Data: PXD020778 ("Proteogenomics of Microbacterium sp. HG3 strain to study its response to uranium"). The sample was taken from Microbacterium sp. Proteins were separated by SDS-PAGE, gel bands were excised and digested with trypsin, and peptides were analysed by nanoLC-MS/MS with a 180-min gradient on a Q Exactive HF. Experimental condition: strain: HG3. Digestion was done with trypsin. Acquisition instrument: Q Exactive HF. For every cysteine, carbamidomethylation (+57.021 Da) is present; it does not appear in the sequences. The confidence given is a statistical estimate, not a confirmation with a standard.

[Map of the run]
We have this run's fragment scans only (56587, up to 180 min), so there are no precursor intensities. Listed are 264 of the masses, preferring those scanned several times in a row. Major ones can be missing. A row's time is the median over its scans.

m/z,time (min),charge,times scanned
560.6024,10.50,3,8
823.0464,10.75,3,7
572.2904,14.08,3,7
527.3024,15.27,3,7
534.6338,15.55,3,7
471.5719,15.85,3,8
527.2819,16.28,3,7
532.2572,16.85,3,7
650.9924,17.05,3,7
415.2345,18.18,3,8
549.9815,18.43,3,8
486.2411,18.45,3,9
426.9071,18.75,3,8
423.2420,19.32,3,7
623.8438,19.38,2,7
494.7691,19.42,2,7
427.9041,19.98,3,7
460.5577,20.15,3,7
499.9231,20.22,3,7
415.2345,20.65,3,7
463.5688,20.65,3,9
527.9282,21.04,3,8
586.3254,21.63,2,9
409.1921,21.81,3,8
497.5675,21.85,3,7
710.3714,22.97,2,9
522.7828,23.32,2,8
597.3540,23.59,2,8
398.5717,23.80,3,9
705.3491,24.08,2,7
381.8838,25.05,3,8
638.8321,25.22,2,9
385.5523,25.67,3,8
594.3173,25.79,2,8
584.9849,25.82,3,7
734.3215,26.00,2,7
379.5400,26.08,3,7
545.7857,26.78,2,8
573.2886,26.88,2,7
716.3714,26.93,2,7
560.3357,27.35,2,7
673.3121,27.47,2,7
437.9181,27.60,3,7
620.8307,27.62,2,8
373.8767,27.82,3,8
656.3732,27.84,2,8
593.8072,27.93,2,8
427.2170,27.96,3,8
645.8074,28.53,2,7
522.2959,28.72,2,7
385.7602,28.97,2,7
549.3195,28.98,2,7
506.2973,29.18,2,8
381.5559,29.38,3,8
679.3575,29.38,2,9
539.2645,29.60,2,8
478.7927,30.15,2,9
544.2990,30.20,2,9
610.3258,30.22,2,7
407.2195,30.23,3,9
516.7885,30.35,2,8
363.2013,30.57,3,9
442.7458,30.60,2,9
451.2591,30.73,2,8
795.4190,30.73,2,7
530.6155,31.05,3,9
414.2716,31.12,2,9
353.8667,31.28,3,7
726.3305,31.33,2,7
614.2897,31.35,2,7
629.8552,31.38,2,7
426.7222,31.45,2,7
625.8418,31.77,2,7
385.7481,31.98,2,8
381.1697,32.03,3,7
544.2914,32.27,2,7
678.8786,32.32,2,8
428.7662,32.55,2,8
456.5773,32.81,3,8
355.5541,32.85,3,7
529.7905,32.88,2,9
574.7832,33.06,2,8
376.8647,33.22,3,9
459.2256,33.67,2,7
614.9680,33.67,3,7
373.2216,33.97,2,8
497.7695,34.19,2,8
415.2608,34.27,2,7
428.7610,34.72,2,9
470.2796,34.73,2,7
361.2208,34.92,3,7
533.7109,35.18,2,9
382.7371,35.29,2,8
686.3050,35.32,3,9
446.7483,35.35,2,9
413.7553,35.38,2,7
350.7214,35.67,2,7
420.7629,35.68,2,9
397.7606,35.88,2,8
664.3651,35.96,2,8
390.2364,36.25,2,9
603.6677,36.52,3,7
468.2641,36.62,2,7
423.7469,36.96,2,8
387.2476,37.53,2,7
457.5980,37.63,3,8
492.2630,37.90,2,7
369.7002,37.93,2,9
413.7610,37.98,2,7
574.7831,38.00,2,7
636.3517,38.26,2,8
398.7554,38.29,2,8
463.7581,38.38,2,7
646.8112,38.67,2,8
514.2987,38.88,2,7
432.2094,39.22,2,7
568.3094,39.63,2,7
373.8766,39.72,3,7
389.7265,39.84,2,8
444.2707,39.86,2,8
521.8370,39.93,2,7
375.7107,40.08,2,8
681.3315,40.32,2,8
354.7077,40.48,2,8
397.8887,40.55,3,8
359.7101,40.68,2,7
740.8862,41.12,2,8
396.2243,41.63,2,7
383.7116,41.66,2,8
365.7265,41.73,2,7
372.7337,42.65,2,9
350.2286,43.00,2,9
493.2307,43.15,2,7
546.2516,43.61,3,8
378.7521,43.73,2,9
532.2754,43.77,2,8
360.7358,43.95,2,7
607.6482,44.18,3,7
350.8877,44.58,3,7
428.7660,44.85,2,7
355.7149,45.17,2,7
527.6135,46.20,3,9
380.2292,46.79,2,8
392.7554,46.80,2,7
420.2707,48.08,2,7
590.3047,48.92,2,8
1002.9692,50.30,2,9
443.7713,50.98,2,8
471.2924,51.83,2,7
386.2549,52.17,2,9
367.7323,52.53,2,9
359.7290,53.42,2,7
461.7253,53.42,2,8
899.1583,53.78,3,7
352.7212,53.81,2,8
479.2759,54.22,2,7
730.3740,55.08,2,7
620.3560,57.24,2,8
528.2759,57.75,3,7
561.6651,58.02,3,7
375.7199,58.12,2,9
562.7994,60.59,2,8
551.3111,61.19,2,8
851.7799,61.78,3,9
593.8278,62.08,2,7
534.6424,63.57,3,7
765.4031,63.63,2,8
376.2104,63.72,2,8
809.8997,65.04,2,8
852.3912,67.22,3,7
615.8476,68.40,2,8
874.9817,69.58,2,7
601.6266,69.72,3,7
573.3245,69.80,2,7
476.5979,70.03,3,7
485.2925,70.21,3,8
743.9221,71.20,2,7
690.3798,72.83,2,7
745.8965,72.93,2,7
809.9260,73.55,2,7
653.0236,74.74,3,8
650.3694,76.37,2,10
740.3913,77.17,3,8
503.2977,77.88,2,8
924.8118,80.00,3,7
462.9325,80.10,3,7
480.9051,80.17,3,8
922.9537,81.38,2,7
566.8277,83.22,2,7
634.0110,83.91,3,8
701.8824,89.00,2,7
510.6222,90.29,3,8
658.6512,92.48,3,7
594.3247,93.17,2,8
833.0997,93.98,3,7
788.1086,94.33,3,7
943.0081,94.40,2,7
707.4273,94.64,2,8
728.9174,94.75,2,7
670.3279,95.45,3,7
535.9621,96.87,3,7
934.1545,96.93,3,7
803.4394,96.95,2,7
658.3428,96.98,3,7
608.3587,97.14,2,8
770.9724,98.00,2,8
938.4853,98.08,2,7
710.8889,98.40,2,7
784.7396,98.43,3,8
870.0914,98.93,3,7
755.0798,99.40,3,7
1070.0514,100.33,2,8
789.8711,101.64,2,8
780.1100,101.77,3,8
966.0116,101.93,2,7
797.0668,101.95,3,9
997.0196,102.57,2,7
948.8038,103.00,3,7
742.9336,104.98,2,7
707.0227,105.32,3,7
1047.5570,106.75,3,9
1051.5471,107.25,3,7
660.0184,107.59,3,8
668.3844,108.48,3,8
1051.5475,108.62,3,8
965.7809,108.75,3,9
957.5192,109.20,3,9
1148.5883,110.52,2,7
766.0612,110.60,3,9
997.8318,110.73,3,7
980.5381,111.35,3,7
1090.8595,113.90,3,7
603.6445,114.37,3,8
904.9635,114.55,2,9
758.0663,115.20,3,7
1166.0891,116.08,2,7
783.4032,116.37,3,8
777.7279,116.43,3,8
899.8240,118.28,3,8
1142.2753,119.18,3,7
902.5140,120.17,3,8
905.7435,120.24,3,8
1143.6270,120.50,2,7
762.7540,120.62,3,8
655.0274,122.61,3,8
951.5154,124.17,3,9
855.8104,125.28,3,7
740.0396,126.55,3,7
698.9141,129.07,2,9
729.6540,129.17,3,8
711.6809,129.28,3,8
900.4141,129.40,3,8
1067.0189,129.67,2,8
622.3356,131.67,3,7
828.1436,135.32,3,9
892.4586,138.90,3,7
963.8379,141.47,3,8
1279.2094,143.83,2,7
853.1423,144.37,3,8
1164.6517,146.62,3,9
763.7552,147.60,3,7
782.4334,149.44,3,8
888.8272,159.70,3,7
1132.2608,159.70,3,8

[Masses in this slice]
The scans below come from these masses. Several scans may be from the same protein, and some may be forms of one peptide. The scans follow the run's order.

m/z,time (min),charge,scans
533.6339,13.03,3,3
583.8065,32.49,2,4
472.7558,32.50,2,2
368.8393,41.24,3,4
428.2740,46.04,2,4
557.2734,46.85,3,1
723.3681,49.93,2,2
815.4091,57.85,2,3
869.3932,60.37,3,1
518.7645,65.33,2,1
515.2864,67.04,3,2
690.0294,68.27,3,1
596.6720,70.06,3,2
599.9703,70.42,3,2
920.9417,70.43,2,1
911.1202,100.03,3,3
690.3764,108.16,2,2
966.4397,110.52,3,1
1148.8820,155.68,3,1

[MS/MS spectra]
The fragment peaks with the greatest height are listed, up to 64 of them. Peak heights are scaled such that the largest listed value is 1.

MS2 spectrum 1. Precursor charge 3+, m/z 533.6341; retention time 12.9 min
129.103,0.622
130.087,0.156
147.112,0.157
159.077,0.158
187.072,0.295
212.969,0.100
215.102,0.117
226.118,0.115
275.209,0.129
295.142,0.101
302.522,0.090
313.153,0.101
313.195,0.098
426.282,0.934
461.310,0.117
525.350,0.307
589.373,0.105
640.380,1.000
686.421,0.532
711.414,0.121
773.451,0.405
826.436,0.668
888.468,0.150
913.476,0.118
Labelled peaks: 147.112 y1 | 275.209 y2 | 461.310 y4 | 589.373 y5 | 686.421 y6 | 773.451 y7 | 888.468 y8 | 313.195 b3 | 426.282 b4 | 525.350 b5 | 640.380 b6 | 711.414 b7 | 826.436 b8 | 913.476 b9 | 129.103 y1-H2O | 130.087 y1-NH3 | 159.077 internal DA-CO | 187.072 internal DA | 215.102 internal VD | 226.118 internal PQ | 295.142 internal SPQ-H2O | 313.153 internal SPQ
Peptide matches:
* RGVLVDADSPQSVKK [99%]

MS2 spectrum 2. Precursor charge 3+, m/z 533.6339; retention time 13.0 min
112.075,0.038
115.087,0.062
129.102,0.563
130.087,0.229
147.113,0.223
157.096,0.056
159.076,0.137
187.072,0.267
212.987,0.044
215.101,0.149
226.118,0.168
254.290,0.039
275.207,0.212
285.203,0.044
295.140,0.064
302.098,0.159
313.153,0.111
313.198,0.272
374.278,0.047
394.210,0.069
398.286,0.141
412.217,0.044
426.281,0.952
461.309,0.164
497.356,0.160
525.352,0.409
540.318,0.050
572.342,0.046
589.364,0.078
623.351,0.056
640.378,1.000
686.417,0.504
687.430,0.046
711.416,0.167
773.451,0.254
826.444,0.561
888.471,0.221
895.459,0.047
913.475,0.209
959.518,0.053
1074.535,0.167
Same precursor as scan 1 and at about the same time. Recurring here: that scan's b9, y1, y2, y4, y5, y6, y7 and y8.
Labelled peaks: 147.113 y1 | 275.207 y2 | 374.278 y3 | 461.309 y4 | 589.364 y5 | 686.417 y6 | 773.451 y7 | 888.471 y8 | 959.518 y9 | 1074.535 y10 | 313.198 b3 | 426.281 b4 | 525.352 b5 | 640.378 b6 | 711.416 b7 | 826.444 b8 | 913.475 b9 | 129.102 y1-H2O | 130.087 y1-NH3 | 572.342 y5-NH3 | 623.351 b6-NH3 | 895.459 b9-H2O | 285.203 a3 | 398.286 a4 | 497.356 a5 | 157.096 internal GV | 159.076 internal DA-CO | 187.072 internal DA | 215.101 internal VD | 226.118 internal PQ | 295.140 internal SPQ-H2O | 302.098 internal DAD | 313.153 internal SPQ | 412.217 internal PQSV | 540.318 internal PQSVK
Peptide matches:
* RGVLVDADSPQSVKK [99%]

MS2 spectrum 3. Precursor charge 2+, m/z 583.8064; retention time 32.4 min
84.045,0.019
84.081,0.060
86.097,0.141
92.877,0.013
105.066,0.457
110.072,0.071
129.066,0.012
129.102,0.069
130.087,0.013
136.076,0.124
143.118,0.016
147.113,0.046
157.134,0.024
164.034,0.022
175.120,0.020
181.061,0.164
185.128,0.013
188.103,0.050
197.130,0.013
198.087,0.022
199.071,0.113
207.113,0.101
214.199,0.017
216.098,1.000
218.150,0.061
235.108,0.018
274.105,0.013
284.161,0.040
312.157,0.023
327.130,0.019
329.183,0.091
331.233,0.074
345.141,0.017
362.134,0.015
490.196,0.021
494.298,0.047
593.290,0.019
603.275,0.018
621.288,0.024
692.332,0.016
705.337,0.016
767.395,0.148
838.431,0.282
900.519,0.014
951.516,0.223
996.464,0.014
Labelled peaks: 147.113 y1 | 218.150 y2 | 331.233 y3 | 494.298 y4 | 767.395 y7 | 838.431 y8 | 951.516 y9 | 216.098 b2 | 329.183 b3 | 129.102 y1-H2O | 130.087 y1-NH3 | 198.087 b2-H2O | 199.071 b2-NH3 | 312.157 b3-NH3 | 188.103 a2 | 129.066 internal AG | 157.134 internal IA-CO | 185.128 internal IA | 274.105 internal GSE | 345.141 internal AGSE | 84.045 Imm-E-H2O | 84.081 Imm-K-NH3 | 86.097 Imm-L/I | 136.076 Imm-Y
Peptide matches:
* SQIAGSEYLAK [99%]

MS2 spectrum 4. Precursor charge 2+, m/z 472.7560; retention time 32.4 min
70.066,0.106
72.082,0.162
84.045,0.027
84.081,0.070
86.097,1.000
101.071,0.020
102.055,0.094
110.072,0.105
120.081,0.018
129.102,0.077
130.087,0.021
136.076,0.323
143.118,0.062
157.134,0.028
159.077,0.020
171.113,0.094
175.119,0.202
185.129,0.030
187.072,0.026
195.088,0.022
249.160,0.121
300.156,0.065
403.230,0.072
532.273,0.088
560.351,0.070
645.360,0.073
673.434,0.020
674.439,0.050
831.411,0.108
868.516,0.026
Labelled peaks: 175.119 y1 | 403.230 y3 | 532.273 y4 | 645.360 y5 | 171.113 b2 | 300.156 b3 | 143.118 a2 | 159.077 internal GE-CO | 187.072 internal GE | 72.082 Imm-V | 84.045 Imm-E-H2O | 86.097 Imm-L/I | 102.055 Imm-E
Peptide matches:
* LGELEVER [99%]

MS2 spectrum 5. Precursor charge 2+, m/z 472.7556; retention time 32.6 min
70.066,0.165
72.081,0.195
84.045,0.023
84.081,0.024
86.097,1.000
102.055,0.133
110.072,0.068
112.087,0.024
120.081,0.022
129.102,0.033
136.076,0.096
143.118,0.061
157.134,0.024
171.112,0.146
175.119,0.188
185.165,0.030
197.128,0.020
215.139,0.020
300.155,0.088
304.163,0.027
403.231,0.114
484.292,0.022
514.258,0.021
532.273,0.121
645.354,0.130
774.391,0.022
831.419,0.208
The same precursor as scan 4 and at about the same time. Shared peaks include that scan's b2, b3, y1, y3, y4 and y5.
Labelled peaks: 175.119 y1 | 304.163 y2 | 403.231 y3 | 532.273 y4 | 645.354 y5 | 774.391 y6 | 831.419 y7 | 171.112 b2 | 300.155 b3 | 514.258 y4-H2O | 143.118 a2 | 72.081 Imm-V | 84.045 Imm-E-H2O | 86.097 Imm-L/I | 102.055 Imm-E | 112.087 Imm-R-NH3
Peptide matches:
* LGELEVER [99%]

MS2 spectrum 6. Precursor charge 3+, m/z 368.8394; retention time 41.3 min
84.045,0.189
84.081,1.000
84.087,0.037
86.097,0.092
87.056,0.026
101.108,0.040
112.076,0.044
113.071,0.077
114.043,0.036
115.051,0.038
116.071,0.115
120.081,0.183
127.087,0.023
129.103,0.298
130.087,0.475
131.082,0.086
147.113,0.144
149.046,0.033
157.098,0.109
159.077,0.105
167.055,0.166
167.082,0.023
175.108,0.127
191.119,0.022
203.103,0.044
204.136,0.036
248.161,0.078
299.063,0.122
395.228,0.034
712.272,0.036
Labelled peaks: 147.113 y1 | 204.136 y2 | 131.082 y3²⁺ | 129.103 y1-H2O | 130.087 y1-NH3 | 87.056 a1 | 84.045 Imm-E-H2O | 84.081 Imm-K-NH3 | 101.108 Imm-K
Peptide matches:
* NEWAGAGSAGGK [35%]

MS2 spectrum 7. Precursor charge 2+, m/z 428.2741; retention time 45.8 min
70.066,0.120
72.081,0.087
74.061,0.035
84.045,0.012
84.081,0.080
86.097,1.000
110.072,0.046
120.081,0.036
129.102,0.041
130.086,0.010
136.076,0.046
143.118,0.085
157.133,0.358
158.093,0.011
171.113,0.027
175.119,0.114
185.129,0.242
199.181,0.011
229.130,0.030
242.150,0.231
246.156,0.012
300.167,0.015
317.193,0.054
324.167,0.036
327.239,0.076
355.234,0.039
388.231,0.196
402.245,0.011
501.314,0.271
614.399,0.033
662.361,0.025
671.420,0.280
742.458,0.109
Labelled peaks: 175.119 y1 | 246.156 y2 | 317.193 y3 | 388.231 y4 | 501.314 y5 | 614.399 y6 | 671.420 y7 | 742.458 y8 | 185.129 b2 | 242.150 b3 | 355.234 b4 | 158.093 y1-NH3 | 229.130 y2-NH3 | 300.167 y3-NH3 | 157.133 a2 | 327.239 a4 | 143.118 internal GL-CO | 171.113 internal GL | 86.097 Imm-L/I
Peptide matches:
* LAGLLAAAR [99%]

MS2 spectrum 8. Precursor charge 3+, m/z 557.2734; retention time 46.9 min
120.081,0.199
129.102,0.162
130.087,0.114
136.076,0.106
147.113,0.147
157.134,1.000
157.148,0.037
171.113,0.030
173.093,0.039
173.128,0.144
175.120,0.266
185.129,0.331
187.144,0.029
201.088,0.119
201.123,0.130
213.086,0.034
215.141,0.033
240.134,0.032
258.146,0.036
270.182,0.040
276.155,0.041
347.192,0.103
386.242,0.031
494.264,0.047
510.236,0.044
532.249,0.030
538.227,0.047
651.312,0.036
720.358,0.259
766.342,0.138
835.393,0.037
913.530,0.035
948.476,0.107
Labelled peaks: 147.113 y1 | 276.155 y2 | 347.192 y3 | 494.264 y4 | 720.358 y6 | 835.393 y7 | 948.476 y8 | 185.129 b2 | 129.102 y1-H2O | 130.087 y1-NH3 | 258.146 y2-H2O | 157.134 a2 | 173.093 internal AE-CO | 201.088 internal AE | 213.086 internal DP | 120.081 Imm-F
Peptide matches:
* ALAEEAHLDPEFAEK [99%]

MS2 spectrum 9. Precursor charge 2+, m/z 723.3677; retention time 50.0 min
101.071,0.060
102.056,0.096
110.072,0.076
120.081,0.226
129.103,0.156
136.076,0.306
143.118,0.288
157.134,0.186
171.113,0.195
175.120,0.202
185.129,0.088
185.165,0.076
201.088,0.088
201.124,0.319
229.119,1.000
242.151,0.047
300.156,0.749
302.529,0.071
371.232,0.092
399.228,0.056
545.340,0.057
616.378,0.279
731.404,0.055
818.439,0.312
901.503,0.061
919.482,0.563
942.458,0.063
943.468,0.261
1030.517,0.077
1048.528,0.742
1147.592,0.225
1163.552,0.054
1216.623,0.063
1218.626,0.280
Labelled peaks: 175.120 y1 | 1216.623 y12 | 229.119 b2 | 300.156 b3 | 942.458 b10 | 201.124 a2 | 102.056 Imm-E | 943.468 b10 13C
Peptide matches:
* IDAAERSAGADRGR as its M+1 isotope [55%]

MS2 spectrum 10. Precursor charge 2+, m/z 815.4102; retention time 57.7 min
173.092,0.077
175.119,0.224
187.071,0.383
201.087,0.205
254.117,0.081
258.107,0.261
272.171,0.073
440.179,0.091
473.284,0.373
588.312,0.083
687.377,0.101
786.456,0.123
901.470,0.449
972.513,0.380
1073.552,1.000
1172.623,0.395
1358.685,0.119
Labelled peaks: 175.119 y1 | 473.284 y5 | 588.312 y6 | 687.377 y7 | 786.456 y8 | 901.470 y9 | 972.513 y10 | 1073.552 y11 | 1172.623 y12 | 1358.685 y14 | 201.087 b2 | 254.117 b3-H2O | 440.179 b5-H2O | 173.092 a2 | 187.071 internal GE | 258.107 internal AGE
Peptide matches:
* EAAGEVTADVVDGGLAR [99%]

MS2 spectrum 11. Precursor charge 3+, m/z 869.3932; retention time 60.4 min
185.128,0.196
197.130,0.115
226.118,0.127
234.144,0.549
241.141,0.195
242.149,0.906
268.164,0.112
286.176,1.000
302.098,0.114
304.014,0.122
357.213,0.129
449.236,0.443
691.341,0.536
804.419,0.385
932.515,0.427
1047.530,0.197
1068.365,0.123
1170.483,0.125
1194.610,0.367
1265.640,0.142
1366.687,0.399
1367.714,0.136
Labelled peaks: nothing assigned
Peptide matches: not identified

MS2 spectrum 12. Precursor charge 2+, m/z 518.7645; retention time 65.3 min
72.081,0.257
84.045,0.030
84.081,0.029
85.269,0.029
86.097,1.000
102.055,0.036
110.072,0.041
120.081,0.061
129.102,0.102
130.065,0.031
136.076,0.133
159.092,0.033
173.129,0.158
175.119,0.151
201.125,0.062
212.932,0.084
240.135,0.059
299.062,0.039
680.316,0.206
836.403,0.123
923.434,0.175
Labelled peaks: 175.119 y1 | 680.316 y5 | 836.403 y7 | 923.434 y8 | 201.125 b2 | 240.135 b3-H2O | 173.129 a2 | 72.081 Imm-V | 86.097 Imm-L/I | 120.081 Imm-F | 159.092 Imm-W
Peptide matches:
* ISGVGWFDR [99%]

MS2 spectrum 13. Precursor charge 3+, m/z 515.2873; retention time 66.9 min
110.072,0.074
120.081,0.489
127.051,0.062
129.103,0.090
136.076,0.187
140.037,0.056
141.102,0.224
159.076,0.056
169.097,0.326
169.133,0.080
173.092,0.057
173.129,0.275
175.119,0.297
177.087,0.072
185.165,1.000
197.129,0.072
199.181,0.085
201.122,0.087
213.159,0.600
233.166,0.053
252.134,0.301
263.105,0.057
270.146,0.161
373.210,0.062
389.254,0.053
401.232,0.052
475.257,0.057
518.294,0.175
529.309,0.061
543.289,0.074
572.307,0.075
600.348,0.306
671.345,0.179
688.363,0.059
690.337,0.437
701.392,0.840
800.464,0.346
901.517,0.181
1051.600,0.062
Labelled peaks: 177.087 y2 | 373.210 y4 | 529.309 y5 | 600.348 y6 | 701.392 y7 | 800.464 y8 | 901.517 y9 | 213.159 b2 | 475.257 b4 | 572.307 b5 | 159.076 y2-H2O | 1051.600 y11-H2O | 185.165 a2 | 141.102 internal PA-CO | 169.097 internal PA | 169.133 internal PV-CO | 173.092 internal AT | 173.129 internal TV-CO | 197.129 internal PV | 201.122 internal TV | 252.134 internal PAT-H2O | 263.105 internal FD | 270.146 internal PAT | 120.081 Imm-F
Peptide matches:
* IVFDPATVTARPVAS [99%]

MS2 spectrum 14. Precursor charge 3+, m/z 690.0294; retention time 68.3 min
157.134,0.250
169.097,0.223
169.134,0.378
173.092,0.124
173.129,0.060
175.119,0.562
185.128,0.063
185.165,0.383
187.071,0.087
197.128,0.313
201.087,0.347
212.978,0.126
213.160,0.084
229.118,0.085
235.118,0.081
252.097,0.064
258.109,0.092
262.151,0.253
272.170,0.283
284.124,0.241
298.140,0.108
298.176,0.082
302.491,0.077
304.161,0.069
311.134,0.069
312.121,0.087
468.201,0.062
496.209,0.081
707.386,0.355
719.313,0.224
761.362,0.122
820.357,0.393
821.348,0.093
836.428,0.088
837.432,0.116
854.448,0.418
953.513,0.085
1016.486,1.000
Labelled peaks: 175.119 y1 | 272.170 y2 | 719.313 y6 | 820.357 y7 | 1016.486 y9 | 707.386 b7 | 854.448 b8 | 953.513 b9 | 836.428 b8-H2O | 837.432 b8-NH3 | 157.134 internal LA-CO | 169.134 internal VP-CO | 185.128 internal LA | 197.128 internal VP | 298.176 internal PVT
Peptide matches:
* QHAVSLAFVVPVTGTCEPR [85%]

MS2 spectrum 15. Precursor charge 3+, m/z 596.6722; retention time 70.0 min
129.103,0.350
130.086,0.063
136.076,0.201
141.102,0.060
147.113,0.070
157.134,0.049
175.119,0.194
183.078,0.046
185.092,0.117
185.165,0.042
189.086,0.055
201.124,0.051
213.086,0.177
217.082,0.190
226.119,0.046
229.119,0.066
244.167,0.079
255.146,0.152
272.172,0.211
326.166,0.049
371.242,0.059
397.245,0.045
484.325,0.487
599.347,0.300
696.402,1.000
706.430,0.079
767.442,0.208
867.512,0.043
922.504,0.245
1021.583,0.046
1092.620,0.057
Labelled peaks: 175.119 y1 | 272.172 y2 | 371.242 y3 | 484.325 y4 | 599.347 y5 | 696.402 y6 | 767.442 y7 | 706.430 b6 | 922.504 b8 | 1021.583 b9 | 1092.620 b10 | 255.146 y2-NH3 | 185.092 internal PD-CO | 189.086 internal SE-CO | 201.124 internal DL-CO | 213.086 internal PD | 217.082 internal SE | 229.119 internal DL
Peptide matches:
* KLHDLVSEVAPDLVPR [99%]

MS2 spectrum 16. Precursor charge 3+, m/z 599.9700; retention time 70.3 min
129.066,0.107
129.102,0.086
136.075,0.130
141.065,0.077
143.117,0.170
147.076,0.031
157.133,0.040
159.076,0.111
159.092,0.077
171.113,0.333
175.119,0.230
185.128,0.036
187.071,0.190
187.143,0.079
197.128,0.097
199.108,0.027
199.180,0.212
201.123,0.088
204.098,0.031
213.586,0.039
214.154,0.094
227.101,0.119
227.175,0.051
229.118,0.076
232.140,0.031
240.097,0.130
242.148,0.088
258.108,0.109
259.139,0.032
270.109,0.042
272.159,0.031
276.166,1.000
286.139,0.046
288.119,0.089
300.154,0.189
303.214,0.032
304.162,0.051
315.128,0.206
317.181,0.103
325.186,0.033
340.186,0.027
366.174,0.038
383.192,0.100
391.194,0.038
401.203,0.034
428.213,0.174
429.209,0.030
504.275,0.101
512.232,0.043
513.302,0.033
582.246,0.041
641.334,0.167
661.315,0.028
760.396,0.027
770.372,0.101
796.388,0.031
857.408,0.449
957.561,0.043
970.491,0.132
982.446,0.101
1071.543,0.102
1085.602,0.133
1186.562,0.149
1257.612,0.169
Labelled peaks: 175.119 y1 | 276.166 y2 | 391.194 y3 | 504.275 y4 | 641.334 y5 | 770.372 y6 | 857.408 y7 | 429.209 y7²⁺ | 970.491 y8 | 1071.543 y9 | 1186.562 y10 | 1257.612 y11 | 171.113 b2 | 300.154 b3 | 428.213 b4 | 259.139 y2-NH3 | 143.117 a2 | 272.159 a3 | 157.133 internal IA-CO | 159.076 internal GE-CO | 185.128 internal IA | 187.071 internal GE | 201.123 internal IS | 214.154 internal QI-CO | 229.118 internal LD | 240.097 internal EQ-H2O | 242.148 internal QI | 258.108 internal EQ | 270.109 internal ADT-H2O | 288.119 internal ADT | 315.128 internal GEQ | 366.174 internal HLD | 401.203 internal IADT
Peptide matches:
* LGEQIADTISEHLDTR [99%]

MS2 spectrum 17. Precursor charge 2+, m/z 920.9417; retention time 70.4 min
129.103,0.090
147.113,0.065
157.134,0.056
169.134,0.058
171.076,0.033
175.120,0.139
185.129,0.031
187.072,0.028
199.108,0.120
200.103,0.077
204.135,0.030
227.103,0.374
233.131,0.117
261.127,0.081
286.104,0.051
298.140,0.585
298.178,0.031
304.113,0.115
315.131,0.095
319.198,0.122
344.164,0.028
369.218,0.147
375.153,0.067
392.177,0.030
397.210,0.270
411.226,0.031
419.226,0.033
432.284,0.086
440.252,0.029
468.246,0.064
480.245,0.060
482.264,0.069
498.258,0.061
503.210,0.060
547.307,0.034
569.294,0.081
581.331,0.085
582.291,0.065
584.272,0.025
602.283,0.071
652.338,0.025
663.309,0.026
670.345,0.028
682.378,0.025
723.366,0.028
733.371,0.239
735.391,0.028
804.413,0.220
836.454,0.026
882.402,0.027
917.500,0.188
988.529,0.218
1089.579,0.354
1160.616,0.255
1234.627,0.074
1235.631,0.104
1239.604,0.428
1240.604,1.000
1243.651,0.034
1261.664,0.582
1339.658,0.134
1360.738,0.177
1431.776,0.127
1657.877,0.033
Labelled peaks: 175.120 y1 | 882.402 y7 | 1239.604 y10 | 304.113 b3 | 375.153 b4 | 503.210 b5 | 602.283 b6 | 171.076 b2-H2O | 286.104 b3-H2O | 584.272 b6-H2O
Peptide matches:
* STDAQVPFLTQEAYDR [90%]
Further peaks fit a co-eluting peptide: LAPEAVTATALAGEDITAK/2 at m/z 921.50, with 147.113 y1 | 185.129 b2 | 319.198 y3 | 411.226 b4 | 432.284 y4 | 482.264 b5 | 547.307 y5 | 581.331 b6 | 682.378 b7 | 733.371 y7 | 804.413 y8 | 917.500 y9 | 988.529 y10 | 1089.579 y11 | 1160.616 y12 | 1261.664 y13 | 1360.738 y14 | 1431.776 y15 | 1657.877 y17

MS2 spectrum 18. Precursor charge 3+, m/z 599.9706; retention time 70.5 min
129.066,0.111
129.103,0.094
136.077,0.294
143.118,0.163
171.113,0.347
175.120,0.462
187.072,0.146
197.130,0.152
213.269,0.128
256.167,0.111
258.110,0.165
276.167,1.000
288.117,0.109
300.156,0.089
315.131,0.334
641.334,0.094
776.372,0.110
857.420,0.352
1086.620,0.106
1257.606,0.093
Same precursor as scan 16 and at about the same time. Recurring here: that scan's b2, b3, y1, y2, y5, y7 and y11.
Labelled peaks: 175.120 y1 | 276.167 y2 | 641.334 y5 | 857.420 y7 | 1257.606 y11 | 171.113 b2 | 300.156 b3 | 143.118 a2 | 187.072 internal GE | 258.110 internal EQ | 315.131 internal GEQ
Peptide matches:
* LGEQIADTISEHLDTR [90%]

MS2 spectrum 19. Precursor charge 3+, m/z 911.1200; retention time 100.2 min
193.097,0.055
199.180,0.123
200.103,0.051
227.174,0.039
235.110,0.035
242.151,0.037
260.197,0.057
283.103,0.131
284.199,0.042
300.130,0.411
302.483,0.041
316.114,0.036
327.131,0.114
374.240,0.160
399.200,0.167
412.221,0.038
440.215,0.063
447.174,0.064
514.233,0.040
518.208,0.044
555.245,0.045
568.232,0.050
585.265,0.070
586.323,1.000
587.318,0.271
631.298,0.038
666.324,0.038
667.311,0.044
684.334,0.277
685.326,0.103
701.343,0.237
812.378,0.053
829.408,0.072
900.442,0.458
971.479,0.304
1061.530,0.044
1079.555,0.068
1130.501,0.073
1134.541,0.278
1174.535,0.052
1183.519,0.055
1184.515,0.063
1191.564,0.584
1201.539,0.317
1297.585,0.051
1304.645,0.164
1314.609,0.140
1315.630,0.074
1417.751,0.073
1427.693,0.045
Labelled peaks: 260.197 y2 | 374.240 y3 | 586.323 y5 | 701.343 y6 | 829.408 y7 | 900.442 y8 | 971.479 y9 | 1134.541 y10 | 1191.564 y11 | 1304.645 y12 | 1417.751 y13 | 300.130 b3 | 399.200 b4 | 514.233 b5 | 585.265 b6 | 684.334 b7 | 1130.501 b11 | 1201.539 b12 | 1314.609 b13 | 1427.693 b14 | 812.378 y7-NH3 | 1174.535 y11-NH3 | 283.103 b3-NH3 | 568.232 b6-NH3 | 666.324 b7-H2O | 667.311 b7-NH3 | 1183.519 b12-H2O | 1184.515 b12-NH3 | 1297.585 b13-NH3 | 199.180 internal IL-CO | 200.103 internal AQ | 227.174 internal IL | 284.199 internal LIG | 316.114 internal DEA | 327.131 internal PDN | 440.215 internal PDNL | 447.174 internal TTDE
Peptide matches:
* NGQVDAVTTDEAILIGYAAQDPDNLK [99%]

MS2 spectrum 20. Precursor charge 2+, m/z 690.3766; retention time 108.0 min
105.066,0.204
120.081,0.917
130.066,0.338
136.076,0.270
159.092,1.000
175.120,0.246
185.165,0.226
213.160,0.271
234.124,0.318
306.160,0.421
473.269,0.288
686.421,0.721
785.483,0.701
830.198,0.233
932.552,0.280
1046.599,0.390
Labelled peaks: 175.120 y1 | 686.421 y6 | 785.483 y7 | 932.552 y8 | 1046.599 y9 | 306.160 a2 | 185.165 internal VI-CO | 213.160 internal VI | 120.081 Imm-F | 159.092 Imm-W
Peptide matches:
* WFNFVVAEVIR [99%]

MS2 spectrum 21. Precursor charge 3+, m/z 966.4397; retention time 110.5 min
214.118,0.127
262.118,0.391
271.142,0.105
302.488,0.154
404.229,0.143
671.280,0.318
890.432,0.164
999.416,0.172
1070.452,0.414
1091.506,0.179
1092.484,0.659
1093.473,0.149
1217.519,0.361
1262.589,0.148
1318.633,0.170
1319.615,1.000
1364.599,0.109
Labelled peaks: nothing assigned
Peptide matches: no confident match
Part of the spectrum fits: GDFDHVAEQAFFNVGGISDVEEQWAK/3 at m/z 965.78, with 404.229 y3 | 671.280 b6 | 999.416 b9 | 1070.452 b10 | 1091.506 y9 | 1217.519 b11 | 1318.633 y12 | 1364.599 b12

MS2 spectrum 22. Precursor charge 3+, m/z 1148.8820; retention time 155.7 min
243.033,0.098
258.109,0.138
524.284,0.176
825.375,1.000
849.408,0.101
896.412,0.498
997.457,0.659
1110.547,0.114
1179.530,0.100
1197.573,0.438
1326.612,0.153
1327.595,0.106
Labelled peaks: 524.284 y4 | 825.375 y7 | 896.412 y8 | 997.457 y9 | 1110.547 y10 | 1197.573 y11 | 1326.612 y12 | 258.109 b3 | 849.408 b8 | 1179.530 b12
Peptide matches:
* AEGVSYEIGSGELLEGIDDAIESLTAGEDTTFR [90%]

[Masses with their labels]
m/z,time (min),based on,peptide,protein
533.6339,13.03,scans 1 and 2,RGVLVDADSPQSVKK,-
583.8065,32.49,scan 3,SQIAGSEYLAK,-
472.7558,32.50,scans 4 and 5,LGELEVER,-
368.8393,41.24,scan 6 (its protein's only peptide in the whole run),NEWAGAGSAGGK (only a guess),"Prepilin-type N-terminal cleavage/methylation domain-containing protein (A0A2T7VN03), if the peptide is right (rests on one peptide)"
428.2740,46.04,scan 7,LAGLLAAAR,-
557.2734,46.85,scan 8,ALAEEAHLDPEFAEK,Chorismate mutase (A0ACD4B5Y0)
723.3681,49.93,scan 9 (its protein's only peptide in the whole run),IDAAERSAGADRGR as its M+1 isotope (uncertain),"ferredoxin--NADP(+) reductase (A0AAJ6ARH4), if the peptide is right (rests on one peptide)"
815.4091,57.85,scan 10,EAAGEVTADVVDGGLAR,-
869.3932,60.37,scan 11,unassigned,-
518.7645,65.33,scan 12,ISGVGWFDR,-
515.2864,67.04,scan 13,IVFDPATVTARPVAS,-
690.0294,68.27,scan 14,QHAVSLAFVVPVTGTCEPR,NUDIX hydrolase family protein (A0ACD4B4R2)
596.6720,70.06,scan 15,KLHDLVSEVAPDLVPR,-
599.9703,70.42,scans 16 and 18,LGEQIADTISEHLDTR,-
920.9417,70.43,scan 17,STDAQVPFLTQEAYDR,greA
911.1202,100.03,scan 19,NGQVDAVTTDEAILIGYAAQDPDNLK,-
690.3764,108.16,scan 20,WFNFVVAEVIR,Chorismate mutase (A0ACD4B5Y0)
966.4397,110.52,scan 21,unassigned,-
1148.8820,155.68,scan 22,AEGVSYEIGSGELLEGIDDAIESLTAGEDTTFR,-

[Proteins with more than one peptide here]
- Scans 8 and 20: 2 peptides of Chorismate mutase (NMQ05_00540, A0ACD4B5Y0, Microbacterium maritypicum). These scans cover residues 65-90 of its 99 residues.